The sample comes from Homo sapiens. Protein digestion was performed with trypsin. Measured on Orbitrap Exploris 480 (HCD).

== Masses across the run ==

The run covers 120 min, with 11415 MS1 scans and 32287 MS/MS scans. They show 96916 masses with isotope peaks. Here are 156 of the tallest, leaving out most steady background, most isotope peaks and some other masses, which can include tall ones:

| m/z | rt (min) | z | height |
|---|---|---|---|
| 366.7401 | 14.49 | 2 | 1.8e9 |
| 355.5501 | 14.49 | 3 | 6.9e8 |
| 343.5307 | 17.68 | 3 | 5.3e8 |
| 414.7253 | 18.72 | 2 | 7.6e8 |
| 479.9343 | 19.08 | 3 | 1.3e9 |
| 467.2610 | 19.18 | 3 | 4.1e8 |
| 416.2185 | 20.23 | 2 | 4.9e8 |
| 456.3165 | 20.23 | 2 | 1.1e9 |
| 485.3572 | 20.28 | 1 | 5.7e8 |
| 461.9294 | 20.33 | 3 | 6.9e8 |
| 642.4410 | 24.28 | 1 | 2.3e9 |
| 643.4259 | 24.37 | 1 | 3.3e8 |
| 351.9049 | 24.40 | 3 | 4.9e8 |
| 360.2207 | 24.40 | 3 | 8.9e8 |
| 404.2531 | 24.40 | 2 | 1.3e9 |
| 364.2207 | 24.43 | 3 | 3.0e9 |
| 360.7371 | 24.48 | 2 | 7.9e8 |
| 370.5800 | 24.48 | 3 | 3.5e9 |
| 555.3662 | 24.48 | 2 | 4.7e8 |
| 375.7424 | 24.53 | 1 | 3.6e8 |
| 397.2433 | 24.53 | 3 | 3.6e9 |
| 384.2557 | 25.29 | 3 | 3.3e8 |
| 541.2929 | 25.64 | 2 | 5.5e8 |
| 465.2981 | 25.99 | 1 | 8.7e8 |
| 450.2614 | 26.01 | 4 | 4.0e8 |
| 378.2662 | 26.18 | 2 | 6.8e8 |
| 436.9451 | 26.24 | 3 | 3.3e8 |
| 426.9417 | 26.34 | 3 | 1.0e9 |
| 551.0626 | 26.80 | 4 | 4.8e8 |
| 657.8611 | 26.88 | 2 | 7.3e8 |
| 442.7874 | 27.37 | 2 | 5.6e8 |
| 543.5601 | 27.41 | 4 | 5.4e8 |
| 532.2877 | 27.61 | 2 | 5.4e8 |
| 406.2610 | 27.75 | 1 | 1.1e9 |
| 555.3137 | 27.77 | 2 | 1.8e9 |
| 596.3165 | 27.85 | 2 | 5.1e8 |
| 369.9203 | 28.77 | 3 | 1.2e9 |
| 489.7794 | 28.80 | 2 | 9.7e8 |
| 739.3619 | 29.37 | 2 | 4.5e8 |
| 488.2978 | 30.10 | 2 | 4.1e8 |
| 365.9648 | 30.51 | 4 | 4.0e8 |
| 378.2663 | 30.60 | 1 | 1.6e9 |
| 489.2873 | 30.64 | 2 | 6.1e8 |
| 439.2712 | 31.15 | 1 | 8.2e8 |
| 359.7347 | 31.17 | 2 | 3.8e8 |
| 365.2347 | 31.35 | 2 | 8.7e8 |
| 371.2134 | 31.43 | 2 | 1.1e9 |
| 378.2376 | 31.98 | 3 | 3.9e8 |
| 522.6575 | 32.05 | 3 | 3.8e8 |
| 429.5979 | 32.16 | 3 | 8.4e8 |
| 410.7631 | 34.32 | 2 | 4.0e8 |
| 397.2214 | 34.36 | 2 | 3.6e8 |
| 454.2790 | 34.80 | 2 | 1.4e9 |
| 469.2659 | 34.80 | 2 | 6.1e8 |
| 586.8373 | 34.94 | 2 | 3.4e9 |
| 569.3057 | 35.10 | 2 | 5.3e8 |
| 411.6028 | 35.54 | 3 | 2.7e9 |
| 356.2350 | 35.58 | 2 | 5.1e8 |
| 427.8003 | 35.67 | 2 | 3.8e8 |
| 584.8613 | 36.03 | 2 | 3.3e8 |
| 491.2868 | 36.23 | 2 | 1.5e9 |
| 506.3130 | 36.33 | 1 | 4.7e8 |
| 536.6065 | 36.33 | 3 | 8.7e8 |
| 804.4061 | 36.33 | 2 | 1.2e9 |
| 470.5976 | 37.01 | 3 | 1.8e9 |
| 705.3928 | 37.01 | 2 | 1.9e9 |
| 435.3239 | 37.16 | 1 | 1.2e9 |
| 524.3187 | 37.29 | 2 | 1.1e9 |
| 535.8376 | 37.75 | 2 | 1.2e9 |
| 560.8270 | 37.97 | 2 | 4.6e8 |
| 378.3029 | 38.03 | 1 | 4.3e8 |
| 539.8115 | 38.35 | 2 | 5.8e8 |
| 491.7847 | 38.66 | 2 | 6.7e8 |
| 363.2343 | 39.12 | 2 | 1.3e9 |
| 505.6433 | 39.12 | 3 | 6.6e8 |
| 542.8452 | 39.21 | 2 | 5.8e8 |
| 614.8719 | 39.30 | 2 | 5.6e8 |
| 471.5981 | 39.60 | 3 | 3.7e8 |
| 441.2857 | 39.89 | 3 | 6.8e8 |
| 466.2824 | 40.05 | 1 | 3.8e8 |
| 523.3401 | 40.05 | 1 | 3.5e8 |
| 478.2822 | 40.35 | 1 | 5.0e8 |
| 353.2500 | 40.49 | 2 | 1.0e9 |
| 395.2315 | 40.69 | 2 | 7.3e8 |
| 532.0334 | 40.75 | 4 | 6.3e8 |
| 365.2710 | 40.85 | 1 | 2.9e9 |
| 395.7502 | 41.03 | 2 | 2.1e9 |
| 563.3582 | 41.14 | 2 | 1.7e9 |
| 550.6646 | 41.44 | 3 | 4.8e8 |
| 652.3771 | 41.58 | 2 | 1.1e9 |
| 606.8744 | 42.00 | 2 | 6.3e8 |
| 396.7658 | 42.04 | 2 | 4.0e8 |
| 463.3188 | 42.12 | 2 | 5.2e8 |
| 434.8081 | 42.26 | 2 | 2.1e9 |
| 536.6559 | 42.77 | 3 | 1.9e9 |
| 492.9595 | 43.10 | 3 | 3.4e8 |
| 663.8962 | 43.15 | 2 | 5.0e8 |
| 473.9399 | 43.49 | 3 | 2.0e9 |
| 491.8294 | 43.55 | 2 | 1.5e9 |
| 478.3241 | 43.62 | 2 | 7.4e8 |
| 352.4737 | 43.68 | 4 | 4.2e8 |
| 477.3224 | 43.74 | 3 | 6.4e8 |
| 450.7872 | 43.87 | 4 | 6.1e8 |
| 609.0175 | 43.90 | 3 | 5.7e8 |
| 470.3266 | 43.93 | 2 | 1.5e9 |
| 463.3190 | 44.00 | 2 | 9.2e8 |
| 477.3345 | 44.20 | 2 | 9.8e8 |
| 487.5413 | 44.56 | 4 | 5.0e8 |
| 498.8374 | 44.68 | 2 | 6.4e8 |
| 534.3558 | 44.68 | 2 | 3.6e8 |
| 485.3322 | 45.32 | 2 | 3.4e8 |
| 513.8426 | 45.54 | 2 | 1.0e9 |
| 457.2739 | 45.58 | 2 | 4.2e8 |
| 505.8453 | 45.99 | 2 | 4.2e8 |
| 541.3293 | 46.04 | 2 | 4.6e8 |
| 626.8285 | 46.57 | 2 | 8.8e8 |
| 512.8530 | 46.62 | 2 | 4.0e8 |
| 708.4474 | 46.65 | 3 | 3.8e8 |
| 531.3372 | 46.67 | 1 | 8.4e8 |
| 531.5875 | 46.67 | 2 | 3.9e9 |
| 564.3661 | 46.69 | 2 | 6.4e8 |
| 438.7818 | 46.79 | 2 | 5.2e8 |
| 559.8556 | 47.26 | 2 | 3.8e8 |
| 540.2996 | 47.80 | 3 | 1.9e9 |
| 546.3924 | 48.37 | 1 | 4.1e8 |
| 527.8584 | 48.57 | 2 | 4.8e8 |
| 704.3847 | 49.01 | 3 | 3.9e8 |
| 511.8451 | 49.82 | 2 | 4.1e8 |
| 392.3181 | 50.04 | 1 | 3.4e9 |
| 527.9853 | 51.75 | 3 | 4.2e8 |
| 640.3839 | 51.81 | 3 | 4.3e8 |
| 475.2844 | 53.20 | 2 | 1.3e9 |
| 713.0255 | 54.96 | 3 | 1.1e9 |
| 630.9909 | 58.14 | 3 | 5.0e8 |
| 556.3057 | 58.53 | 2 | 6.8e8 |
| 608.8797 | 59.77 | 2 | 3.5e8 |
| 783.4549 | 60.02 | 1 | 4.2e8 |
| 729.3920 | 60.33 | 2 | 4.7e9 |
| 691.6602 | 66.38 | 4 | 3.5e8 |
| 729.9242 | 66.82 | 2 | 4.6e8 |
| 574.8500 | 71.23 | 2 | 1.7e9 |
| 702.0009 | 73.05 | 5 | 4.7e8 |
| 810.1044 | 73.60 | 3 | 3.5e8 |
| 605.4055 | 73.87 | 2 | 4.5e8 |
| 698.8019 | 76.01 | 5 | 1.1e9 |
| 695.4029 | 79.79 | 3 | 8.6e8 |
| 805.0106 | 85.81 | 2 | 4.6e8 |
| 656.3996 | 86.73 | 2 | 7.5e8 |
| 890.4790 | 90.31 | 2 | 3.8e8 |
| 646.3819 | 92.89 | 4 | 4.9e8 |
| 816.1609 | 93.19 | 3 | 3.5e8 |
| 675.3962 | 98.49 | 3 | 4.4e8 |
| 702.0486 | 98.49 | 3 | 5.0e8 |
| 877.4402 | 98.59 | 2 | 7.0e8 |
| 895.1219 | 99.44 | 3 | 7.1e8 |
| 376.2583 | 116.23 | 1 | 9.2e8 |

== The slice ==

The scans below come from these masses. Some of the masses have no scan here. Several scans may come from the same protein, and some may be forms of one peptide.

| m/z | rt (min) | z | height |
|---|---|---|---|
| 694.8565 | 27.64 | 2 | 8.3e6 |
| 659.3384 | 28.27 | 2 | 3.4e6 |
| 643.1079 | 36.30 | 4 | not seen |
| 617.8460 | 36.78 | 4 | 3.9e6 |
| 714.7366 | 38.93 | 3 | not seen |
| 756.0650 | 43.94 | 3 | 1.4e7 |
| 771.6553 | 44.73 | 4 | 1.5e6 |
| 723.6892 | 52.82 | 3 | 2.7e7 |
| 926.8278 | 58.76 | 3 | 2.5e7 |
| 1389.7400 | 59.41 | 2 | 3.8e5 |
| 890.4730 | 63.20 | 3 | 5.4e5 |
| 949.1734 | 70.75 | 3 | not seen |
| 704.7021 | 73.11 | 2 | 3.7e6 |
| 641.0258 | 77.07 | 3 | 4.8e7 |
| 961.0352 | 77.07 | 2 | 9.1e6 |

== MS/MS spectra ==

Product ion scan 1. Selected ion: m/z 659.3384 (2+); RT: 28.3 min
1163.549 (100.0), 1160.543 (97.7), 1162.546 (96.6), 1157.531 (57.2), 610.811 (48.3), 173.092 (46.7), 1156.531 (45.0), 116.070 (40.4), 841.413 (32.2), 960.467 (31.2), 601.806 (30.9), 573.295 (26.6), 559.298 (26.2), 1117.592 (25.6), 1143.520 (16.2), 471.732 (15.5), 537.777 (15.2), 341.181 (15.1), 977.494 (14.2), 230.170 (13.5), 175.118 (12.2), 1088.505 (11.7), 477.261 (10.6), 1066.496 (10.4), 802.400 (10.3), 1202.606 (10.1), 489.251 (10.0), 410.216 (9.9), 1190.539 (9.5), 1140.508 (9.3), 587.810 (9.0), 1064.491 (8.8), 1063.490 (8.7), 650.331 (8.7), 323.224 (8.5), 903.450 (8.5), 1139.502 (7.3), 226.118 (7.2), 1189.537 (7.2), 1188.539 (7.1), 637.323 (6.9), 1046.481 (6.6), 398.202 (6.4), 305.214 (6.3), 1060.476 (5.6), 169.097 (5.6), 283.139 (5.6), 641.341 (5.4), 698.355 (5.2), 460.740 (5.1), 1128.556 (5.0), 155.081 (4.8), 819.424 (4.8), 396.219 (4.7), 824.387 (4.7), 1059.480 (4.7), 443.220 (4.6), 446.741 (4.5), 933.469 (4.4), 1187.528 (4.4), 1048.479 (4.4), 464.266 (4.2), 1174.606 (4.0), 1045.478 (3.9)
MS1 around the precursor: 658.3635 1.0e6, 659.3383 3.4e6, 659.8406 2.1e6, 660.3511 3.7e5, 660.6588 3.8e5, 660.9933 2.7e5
Peptide: (tmtpro)-GDRGETGPAGP - very strong
Ion assignments:
ion	m/z
y1	116.070
y2-H2O	155.081
y2	173.092
y3-H2O	226.118
GPAG internal	283.139
cleaved tag	305.214
y4	341.181
y5	398.202
b5++	410.216
b6++	460.740
b2	477.261
b7++	489.251
b8++	537.777
b9++	573.295
b10++	601.806
parent-H2O++	650.331
b5-NH3	802.400
b5	819.424
y9-NH3	824.387
y9	841.413
b6-NH3	903.450
b7-NH3	960.467
b7	977.494
b9-NH3	1128.556
a10	1174.606
b10	1202.606

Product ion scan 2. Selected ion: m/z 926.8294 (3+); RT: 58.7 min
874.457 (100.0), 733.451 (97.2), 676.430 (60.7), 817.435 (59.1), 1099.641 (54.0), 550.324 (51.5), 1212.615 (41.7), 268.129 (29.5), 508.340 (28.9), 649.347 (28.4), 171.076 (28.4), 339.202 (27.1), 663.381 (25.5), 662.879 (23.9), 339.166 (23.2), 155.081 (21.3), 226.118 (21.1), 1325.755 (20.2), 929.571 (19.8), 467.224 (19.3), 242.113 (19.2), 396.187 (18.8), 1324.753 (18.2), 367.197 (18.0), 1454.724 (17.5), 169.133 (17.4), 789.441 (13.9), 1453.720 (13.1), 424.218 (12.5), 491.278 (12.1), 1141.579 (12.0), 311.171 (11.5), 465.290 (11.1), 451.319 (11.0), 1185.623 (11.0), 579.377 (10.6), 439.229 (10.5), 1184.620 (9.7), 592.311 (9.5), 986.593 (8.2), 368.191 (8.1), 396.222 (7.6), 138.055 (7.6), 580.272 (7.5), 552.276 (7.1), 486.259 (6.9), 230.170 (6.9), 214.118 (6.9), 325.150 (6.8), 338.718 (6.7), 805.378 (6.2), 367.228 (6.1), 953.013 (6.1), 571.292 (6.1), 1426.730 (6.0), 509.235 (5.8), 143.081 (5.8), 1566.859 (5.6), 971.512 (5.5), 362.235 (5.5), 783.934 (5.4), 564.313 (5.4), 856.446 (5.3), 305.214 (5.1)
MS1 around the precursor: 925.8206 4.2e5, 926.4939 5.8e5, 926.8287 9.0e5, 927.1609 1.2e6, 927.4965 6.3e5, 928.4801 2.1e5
Peptide: (tmtpro)-GETGPAGRPGEVGPPGPPGPAGEK(tmtpro) as its M+2 isotope - very weak
Ion assignments:
ion	m/z
GPA internal	226.118
cleaved tag	305.214
b1	362.235
y1	451.319
b2	491.278
PGPAGE internal	509.235
b9++	564.313
b4	649.347
a6	789.441
b6	817.435
b7-H2O	856.446
b7	874.457

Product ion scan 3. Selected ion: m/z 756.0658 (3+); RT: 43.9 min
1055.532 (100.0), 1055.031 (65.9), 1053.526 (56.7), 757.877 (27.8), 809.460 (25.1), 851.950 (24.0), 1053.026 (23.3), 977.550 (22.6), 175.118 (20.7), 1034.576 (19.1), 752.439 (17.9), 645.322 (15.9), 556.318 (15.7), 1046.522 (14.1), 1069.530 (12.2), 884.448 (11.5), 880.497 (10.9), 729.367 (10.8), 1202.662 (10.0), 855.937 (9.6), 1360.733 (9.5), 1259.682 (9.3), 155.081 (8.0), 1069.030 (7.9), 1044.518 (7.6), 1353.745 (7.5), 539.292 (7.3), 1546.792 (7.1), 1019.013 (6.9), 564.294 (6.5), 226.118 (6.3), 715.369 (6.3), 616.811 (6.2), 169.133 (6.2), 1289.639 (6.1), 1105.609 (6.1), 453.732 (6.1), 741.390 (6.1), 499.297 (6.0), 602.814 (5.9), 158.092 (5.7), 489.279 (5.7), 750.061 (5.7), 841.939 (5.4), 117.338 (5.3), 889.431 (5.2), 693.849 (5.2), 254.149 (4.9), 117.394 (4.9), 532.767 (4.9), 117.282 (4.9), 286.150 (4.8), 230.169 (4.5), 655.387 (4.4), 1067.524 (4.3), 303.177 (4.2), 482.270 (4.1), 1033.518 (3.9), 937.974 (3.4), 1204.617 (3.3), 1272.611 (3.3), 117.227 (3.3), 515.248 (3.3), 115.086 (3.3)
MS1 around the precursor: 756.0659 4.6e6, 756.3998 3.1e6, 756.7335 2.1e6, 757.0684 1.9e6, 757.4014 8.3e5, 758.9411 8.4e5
Peptide: (tmtpro)-SGDRGETGPAGPAGPVGPVGAR - very strong
Ion assignments:
ion	m/z
GP internal	155.081
y1-NH3	158.092
y1	175.118
GPA internal	226.118
GPV internal	254.149
y3-NH3	286.150
y3	303.177
b6++	453.732
y5-NH3	482.270
y11++	489.279
y5	499.297
b8++	532.767
y6-NH3	539.292
y6	556.318
b3	564.294
b10++	616.811
b11++	645.322
y7	655.387
b12++	693.849
b13++	729.367
parent-H2O+++	750.061
y8	752.439
b14++	757.877
y9	809.460
y19++	851.950
b16++	855.937
y10	880.497
b17++	884.448
b6-NH3	889.431
y21++	937.974
y11	977.550
y12	1034.576
y13	1105.609
y14	1202.662
y15	1259.682
b11-NH3	1272.611
b11	1289.639
y16	1360.733
y18	1546.792

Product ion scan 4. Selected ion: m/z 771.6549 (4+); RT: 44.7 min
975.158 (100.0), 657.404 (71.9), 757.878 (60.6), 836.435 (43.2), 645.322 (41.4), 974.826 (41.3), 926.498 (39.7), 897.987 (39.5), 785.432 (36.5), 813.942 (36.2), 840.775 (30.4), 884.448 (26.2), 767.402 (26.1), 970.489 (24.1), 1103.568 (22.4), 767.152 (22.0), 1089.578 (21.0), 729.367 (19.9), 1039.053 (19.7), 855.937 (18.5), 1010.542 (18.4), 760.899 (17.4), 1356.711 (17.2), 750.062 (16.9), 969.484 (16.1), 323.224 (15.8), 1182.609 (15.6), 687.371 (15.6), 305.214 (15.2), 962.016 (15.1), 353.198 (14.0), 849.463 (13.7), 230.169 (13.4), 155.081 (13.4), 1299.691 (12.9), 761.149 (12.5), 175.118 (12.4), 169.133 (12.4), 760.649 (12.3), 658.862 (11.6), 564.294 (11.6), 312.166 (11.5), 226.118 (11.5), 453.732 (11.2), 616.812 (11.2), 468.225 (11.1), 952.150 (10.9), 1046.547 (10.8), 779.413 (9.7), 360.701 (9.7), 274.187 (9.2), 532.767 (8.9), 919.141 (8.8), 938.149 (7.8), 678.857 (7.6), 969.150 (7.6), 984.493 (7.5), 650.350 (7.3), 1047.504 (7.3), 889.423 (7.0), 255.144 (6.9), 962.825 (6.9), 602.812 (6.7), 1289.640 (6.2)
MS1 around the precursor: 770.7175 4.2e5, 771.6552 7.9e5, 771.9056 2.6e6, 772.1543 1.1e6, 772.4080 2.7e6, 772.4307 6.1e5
Compared with scan 3, this peptide measures about 817.41 Da heavier. Shared peaks include that scan's b10++, b11, b11++, b13++, b14++, b16++, b17++ and y1. Moved by the same mass, divided by the ion's charge: scan 3's y11++ to 897.987 (y20++ here).
Peptide: (tmtpro)-SGDRGETGPAGPAGPVGPVGARGPAGPQGPR - very strong
Ion assignments:
ion	m/z
GP internal	155.081
y1	175.118
PQ internal	226.118
y2-NH3	255.144
cleaved tag	305.214
y3-NH3	312.166
b4++	360.701
b6++	453.732
b8++	532.767
b3	564.294
b10++	616.812
b11++	645.322
y14-NH3++	650.350
y14++	658.862
y15-NH3++	678.857
y15++	687.371
b13++	729.367
b22+++	750.062
b14++	757.878
parent-H2O++++	767.152
parent-NH3++++	767.402
y8	779.413
y17++	785.432
y18++	813.942
y9	836.435
y28+++	840.775
y19++	849.463
b16++	855.937
b17++	884.448
b6-NH3	889.423
y20++	897.987
b28+++	919.141
y21++	926.498
b29+++	938.149
y22++	962.016
y23++	1010.542
y24++	1039.053
b21++	1046.547
b8-NH3	1047.504
y25++	1089.578
y12-NH3	1103.568
y27++	1182.609
b11	1289.640
y14-NH3	1299.691
y15-NH3	1356.711

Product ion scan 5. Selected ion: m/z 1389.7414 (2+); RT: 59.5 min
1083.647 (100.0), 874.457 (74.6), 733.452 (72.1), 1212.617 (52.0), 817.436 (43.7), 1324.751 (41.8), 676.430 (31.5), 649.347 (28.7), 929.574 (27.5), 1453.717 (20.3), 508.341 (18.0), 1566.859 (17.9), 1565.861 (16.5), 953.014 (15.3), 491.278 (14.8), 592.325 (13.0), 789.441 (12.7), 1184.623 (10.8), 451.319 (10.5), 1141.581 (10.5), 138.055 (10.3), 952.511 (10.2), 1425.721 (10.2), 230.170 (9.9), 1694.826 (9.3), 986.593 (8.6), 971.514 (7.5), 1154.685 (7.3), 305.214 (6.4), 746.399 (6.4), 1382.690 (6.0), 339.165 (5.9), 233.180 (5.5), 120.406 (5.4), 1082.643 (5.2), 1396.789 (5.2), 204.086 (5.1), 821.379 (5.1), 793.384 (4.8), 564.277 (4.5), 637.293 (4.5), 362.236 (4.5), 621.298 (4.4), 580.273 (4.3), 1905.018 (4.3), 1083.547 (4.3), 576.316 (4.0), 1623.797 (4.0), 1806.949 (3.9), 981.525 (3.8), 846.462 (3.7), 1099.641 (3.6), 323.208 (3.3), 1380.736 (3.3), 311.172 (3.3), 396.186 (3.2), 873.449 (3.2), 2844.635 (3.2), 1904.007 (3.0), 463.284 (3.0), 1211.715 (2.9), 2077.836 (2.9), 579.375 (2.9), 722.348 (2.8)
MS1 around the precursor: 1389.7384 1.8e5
Peptide: (tmtpro)-GETGPAGRPGEVGPPGPPGPAGEK(tmtpro) as its M+2 isotope - very weak
Ion assignments:
ion	m/z
cleaved tag	305.214
b1	362.236
y1	451.319
a2	463.284
b2	491.278
b3	592.325
b4	649.347
b5	746.399
a6	789.441
b6	817.436
a7	846.462
b7	874.457
b10	1184.623

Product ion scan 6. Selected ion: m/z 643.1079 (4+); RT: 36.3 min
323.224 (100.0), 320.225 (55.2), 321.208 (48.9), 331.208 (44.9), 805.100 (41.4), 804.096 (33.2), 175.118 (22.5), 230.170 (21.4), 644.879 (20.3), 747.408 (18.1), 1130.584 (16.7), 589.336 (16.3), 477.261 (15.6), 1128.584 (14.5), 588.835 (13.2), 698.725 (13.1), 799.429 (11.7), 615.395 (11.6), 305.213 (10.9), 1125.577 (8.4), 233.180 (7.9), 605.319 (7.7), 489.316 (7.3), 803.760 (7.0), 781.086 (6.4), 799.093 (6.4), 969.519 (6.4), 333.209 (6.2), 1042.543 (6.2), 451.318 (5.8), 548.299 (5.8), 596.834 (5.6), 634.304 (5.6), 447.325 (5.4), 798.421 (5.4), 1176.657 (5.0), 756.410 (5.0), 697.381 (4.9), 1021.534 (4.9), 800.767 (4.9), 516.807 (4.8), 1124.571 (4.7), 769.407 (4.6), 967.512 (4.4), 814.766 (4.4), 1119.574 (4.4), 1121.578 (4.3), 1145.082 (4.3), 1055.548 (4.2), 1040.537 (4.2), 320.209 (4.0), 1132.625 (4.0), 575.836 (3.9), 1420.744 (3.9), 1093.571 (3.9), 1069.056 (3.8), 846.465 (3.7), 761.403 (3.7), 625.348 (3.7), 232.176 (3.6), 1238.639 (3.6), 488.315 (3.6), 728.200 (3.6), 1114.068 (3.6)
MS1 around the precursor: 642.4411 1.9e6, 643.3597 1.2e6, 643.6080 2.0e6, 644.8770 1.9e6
Peptide: (tmtpro)-GDAGP(ox)K(tmtpro)GADGSPGK(tmtpro)DGVR - weak
Ion assignments:
ion	m/z
y1	175.118
cleaved tag	305.213
y3	331.208
b2	477.261
y7++	516.807
b3	548.299
b6++	575.836
y9++	588.835
y9++ iso1	589.336
b4	605.319
b9++	697.381
b11++	769.407
y9	1176.657

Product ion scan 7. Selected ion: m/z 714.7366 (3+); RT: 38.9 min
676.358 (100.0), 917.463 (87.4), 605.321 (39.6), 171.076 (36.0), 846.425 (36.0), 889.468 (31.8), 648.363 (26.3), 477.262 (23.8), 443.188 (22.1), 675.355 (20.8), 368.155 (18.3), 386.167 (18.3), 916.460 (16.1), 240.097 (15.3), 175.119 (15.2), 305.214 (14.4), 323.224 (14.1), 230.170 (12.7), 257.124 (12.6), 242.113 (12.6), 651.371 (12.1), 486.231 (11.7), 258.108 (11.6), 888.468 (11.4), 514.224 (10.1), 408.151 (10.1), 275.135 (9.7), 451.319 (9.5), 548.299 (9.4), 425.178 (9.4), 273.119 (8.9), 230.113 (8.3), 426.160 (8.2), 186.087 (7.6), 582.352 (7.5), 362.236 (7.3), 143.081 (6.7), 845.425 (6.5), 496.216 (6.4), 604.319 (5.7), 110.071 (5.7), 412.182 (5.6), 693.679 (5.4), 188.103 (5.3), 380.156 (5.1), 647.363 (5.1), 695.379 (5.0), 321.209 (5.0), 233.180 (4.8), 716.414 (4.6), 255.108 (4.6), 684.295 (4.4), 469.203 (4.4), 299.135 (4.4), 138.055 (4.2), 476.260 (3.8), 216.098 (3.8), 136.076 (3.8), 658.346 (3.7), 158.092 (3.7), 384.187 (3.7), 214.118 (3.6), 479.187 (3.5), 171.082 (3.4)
Peptide: (tmtpro)-GDAGPK(tmtpro)GADGSP(ox)GK(tmtpro) - very weak
Ion assignments:
ion	m/z
cleaved tag	305.214
b1	362.236
y1	451.319
y7++	476.260
b2	477.262
b3	548.299
b4	605.321

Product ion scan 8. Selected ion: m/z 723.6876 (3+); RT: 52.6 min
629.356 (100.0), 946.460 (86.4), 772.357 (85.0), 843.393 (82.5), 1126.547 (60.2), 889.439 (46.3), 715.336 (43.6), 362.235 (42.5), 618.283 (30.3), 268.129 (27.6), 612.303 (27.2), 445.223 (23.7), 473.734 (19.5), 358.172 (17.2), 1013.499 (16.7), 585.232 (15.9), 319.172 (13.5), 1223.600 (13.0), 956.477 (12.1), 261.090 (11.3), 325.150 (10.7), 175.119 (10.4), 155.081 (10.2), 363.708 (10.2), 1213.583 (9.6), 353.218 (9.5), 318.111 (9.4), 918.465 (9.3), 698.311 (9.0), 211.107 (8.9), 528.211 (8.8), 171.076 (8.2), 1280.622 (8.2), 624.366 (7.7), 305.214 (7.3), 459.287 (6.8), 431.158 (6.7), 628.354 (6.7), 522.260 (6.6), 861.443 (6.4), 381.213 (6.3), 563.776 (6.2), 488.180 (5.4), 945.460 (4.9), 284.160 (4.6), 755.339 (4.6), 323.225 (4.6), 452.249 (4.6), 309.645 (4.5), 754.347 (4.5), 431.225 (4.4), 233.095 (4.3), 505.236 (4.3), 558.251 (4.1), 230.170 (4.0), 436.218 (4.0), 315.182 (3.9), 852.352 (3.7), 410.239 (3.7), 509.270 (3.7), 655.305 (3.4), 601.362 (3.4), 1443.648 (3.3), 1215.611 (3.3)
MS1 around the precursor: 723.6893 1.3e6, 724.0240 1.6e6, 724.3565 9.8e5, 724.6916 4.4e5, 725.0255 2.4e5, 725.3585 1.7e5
Peptide: (tmtpro)-GPP(ox)GP(ox)M(ox)GPP(ox)GLAGPP(ox)GESGR - moderate
Ion assignments:
ion	m/z
GP internal	155.081
P(ox)G internal	171.076
y1	175.119
PP(ox) internal	211.107
P(ox)M(ox)-CO internal	233.095
P(ox)M(ox) internal	261.090
PP(ox)G internal	268.129
P(ox)GL internal	284.160
cleaved tag	305.214
y6++	309.645
GP(ox)M(ox) internal	318.111
y3	319.172
GPP(ox)G internal	325.150
y7++	358.172
b1	362.235
PP(ox)GL internal	381.213
P(ox)GP(ox)M(ox) internal	431.158
PP(ox)GLA internal	452.249
b2	459.287
P(ox)GP(ox)M(ox)G internal	488.180
y5	505.236
PP(ox)GLAG internal	509.270
PP(ox)GP(ox)M(ox) internal	528.211
y12++	563.776
PP(ox)GP(ox)M(ox)G internal	585.232
a4	601.362
y13++	612.303
y6	618.283
b4	629.356
y7-NH3	698.311
y7	715.336
y8-H2O	754.347
y8	772.357
y9	843.393
a6	861.443
b6	889.439
a7	918.465
b7	946.460
y10	956.477
y11	1013.499
y12	1126.547
b10	1213.583
y13	1223.600
y14	1280.622

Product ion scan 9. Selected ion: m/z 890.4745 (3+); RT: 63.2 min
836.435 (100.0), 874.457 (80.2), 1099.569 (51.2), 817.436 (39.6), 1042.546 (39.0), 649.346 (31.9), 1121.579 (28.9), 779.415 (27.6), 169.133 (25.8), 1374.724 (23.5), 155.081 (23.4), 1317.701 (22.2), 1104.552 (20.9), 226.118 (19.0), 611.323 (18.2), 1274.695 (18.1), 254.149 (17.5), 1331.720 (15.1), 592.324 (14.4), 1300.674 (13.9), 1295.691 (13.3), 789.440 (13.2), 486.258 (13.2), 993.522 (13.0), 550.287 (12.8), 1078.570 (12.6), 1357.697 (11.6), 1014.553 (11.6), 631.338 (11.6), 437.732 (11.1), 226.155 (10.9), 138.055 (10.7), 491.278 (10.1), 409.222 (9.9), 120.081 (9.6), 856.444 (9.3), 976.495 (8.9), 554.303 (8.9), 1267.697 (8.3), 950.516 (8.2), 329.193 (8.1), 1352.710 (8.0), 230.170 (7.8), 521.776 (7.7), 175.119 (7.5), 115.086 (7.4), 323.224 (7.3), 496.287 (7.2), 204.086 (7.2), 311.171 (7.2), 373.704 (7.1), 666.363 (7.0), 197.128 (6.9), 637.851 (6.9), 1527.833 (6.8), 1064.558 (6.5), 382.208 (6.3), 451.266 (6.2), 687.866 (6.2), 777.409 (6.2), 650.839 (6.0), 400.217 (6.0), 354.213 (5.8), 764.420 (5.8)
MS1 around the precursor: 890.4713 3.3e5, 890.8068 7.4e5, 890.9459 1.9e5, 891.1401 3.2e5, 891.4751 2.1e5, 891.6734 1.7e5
Relative to scan 4, the neutral mass is about 414.19 Da lighter. Shared peaks include that scan's y1, y8 and y9.
Peptide: (tmtpro)-GETGPAGPAGPVGPVGAR(cit)GPAGPQGPR - strong
Ion assignments:
ion	m/z
GP internal	155.081
PV-CO internal	169.133
y1	175.119
PV internal	197.128
PQ internal	226.118
GPV internal	254.149
GPVG internal	311.171
y3	329.193
b2	491.278
y5	554.303
b3	592.324
y6	611.323
b4-H2O	631.338
b4	649.346
y14-NH3++	650.839
y15++	687.866
y17-NH3++	777.409
y8	779.415
a6	789.440
b6	817.436
y9	836.435
b7-H2O	856.444
b7	874.457
y10-NH3	976.495
y10	993.522
a9	1014.553
b9	1042.546
y11	1064.558
b10	1099.569
y12-NH3	1104.552
y12	1121.579
a12	1267.697
b12	1295.691
y14-NH3	1300.674
y14	1317.701
b13	1352.710
y15-NH3	1357.697
y15	1374.724

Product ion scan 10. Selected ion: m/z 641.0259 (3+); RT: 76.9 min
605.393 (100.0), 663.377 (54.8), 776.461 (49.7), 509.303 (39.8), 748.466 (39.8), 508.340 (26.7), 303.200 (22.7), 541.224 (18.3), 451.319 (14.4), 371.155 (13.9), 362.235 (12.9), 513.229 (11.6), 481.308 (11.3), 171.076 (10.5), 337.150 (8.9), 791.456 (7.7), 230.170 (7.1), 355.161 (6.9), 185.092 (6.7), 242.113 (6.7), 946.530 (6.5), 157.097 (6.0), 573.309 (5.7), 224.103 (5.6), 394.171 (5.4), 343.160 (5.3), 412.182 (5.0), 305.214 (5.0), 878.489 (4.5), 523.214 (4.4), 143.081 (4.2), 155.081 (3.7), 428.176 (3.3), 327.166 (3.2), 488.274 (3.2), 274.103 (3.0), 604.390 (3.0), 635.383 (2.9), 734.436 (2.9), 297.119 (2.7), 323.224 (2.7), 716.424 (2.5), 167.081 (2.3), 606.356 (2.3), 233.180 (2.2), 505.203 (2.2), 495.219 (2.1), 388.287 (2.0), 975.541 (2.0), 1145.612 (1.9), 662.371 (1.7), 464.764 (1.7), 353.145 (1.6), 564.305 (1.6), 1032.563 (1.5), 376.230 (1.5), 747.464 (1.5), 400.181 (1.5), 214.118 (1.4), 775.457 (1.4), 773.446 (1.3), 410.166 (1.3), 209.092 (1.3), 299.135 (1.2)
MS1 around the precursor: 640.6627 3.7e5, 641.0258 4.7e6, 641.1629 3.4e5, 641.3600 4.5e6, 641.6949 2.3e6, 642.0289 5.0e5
Peptide: (tmtpro)-GFPGLP(ox)GPSGEPGK(tmtpro) - strong
Ion assignments:
ion	m/z
P(ox)G-CO internal	143.081
PG internal	155.081
PS-CO internal	157.097
PS-H2O internal	167.081
P(ox)G internal	171.076
PS internal	185.092
GPS-H2O internal	224.103
GPS internal	242.113
SGE internal	274.103
GPSG internal	299.135
y3++	303.200
cleaved tag	305.214
P(ox)GPS internal	355.161
b1	362.235
PSGE internal	371.155
P(ox)GPSG internal	412.182
y1	451.319
a2	481.308
y7++	488.274
y2	508.340
b2	509.303
P(ox)GPSGE internal	541.224
y9-H2O++	564.305
y9++	573.309
y3	605.393
b3	606.356
a4	635.383
b4	663.377
y4-H2O	716.424
y4	734.436
a5	748.466
y5-H2O	773.446
b5	776.461
y5	791.456
y6	878.489
b7	946.530
y7	975.541
y8	1032.563
y9	1145.612

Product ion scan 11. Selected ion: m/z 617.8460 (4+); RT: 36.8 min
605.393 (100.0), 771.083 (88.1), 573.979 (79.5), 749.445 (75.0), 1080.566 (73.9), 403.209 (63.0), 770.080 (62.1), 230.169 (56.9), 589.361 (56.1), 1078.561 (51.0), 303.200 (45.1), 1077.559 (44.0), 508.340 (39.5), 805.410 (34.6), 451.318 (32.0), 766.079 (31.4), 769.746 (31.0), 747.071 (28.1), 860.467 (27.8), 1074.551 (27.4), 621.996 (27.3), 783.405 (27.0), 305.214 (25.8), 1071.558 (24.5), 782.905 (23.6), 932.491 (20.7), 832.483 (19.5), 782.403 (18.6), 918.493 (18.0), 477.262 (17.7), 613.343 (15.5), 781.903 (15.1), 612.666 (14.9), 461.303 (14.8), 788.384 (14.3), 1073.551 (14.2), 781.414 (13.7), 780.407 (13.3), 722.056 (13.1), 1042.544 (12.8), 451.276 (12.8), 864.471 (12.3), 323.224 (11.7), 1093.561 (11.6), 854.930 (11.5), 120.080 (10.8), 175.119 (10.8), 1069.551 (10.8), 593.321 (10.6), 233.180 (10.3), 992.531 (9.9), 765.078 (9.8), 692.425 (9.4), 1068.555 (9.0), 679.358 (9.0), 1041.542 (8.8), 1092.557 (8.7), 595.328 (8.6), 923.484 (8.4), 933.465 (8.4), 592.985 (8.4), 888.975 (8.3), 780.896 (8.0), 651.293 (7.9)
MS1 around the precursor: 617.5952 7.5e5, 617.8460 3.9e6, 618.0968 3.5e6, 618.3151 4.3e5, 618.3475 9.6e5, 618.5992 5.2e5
Peptide: unassigned

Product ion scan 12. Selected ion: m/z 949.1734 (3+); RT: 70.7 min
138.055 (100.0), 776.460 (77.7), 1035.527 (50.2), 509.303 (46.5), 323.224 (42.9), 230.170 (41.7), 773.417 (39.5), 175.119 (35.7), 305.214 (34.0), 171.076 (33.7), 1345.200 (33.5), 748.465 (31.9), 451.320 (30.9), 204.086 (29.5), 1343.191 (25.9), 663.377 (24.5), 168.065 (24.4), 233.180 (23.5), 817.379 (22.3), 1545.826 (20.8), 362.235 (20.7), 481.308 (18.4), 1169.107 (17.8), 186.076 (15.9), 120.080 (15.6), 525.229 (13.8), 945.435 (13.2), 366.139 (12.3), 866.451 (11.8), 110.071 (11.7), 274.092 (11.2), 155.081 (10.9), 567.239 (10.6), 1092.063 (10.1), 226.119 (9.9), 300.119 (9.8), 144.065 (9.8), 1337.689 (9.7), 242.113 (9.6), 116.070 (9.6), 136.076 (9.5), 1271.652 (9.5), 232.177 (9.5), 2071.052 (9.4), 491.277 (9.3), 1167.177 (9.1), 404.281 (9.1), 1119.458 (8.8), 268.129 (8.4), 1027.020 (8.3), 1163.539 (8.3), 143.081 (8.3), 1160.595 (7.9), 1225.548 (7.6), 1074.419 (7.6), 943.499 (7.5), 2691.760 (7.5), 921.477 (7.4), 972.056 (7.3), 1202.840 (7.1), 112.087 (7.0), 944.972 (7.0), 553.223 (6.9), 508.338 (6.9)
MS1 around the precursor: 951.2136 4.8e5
Peptide: no peptide assigned

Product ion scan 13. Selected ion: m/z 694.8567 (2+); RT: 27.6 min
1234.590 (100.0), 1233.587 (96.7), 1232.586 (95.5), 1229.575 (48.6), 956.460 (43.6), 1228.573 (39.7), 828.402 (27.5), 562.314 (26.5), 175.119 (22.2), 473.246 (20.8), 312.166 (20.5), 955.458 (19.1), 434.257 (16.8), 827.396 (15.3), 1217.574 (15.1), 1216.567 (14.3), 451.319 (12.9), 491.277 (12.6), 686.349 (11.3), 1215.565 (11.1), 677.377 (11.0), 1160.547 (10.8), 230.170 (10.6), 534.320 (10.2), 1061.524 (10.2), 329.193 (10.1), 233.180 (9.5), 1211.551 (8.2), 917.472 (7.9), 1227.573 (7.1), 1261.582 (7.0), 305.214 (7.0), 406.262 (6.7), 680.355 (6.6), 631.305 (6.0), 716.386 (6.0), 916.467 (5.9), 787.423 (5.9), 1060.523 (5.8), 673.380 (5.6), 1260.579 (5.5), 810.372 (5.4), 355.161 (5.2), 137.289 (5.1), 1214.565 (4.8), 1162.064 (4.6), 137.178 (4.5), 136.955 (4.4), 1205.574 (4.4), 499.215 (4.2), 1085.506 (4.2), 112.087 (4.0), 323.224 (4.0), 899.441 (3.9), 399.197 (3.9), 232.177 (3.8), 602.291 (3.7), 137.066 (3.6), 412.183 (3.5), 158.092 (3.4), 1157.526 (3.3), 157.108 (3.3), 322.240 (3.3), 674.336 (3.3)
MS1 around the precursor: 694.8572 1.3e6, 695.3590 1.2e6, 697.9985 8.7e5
Peptide: (tmtpro)-EGAPGAEGSPGR - very strong
Ion assignments:
ion	m/z
imm R-NH3	112.087
y1-H2O	157.108
y1-NH3	158.092
y1	175.119
cleaved tag	305.214
y3-NH3	312.166
y3	329.193
PGAE internal	355.161
y4-NH3	399.197
a1	406.262
PGAEG internal	412.183
b1	434.257
y5	473.246
b2	491.277
PGAEGS internal	499.215
a3	534.320
b3	562.314
y6	602.291
parent-NH3++	686.349
b5	716.386
b6	787.423
y9-NH3	810.372
y9	827.396
b7	916.467
y11	955.458
b9	1060.523

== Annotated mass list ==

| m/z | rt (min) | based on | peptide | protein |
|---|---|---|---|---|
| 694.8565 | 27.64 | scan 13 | (tmtpro)-EGAPGAEGSPGR | COL1A1 |
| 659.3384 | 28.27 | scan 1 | (tmtpro)-GDRGETGPAGP | COL1A1 |
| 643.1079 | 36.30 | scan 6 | (tmtpro)-GDAGP(ox)K(tmtpro)GADGSPGK(tmtpro)DGVR (only a guess) | COL1A1, if the peptide is right |
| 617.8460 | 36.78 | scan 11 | unlabelled | - |
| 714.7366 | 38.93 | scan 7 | (tmtpro)-GDAGPK(tmtpro)GADGSP(ox)GK(tmtpro) (only a guess) | COL1A1, if the peptide is right |
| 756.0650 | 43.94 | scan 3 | (tmtpro)-SGDRGETGPAGPAGPVGPVGAR | COL1A1 |
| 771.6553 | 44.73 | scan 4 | (tmtpro)-SGDRGETGPAGPAGPVGPVGARGPAGPQGPR | COL1A1 |
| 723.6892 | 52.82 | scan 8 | (tmtpro)-GPP(ox)GP(ox)M(ox)GPP(ox)GLAGPP(ox)GESGR (uncertain) | COL1A1, if the peptide is right |
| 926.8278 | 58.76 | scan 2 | (tmtpro)-GETGPAGRPGEVGPPGPPGPAGEK(tmtpro) as its M+2 isotope (only a guess) | COL1A1, if the peptide is right |
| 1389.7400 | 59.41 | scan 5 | (tmtpro)-GETGPAGRPGEVGPPGPPGPAGEK(tmtpro) as its M+2 isotope (only a guess) | COL1A1, if the peptide is right |
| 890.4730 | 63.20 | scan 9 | (tmtpro)-GETGPAGPAGPVGPVGAR(cit)GPAGPQGPR | COL1A1 |
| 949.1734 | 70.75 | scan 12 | unlabelled | - |
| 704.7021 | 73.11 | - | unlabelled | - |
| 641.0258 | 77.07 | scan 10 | (tmtpro)-GFPGLP(ox)GPSGEPGK(tmtpro) | COL1A1 (or a close relative) |
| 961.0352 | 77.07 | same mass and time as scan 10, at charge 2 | (tmtpro)-GFPGLP(ox)GPSGEPGK(tmtpro) | COL1A1 (or a close relative) |

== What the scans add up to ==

- Scans 1, 3, 4, 9, 10 and 13: 6 peptides of Collagen alpha-1(I) chain (COL1A1, P02452). These scans cover residues 971-984, 1015-1026, 1034-1044 and 1063-1093 of its 1464 residues. 1 of the peptides could also come from a close relative. Scans 2, 5, 6, 7 and 8 may belong here too.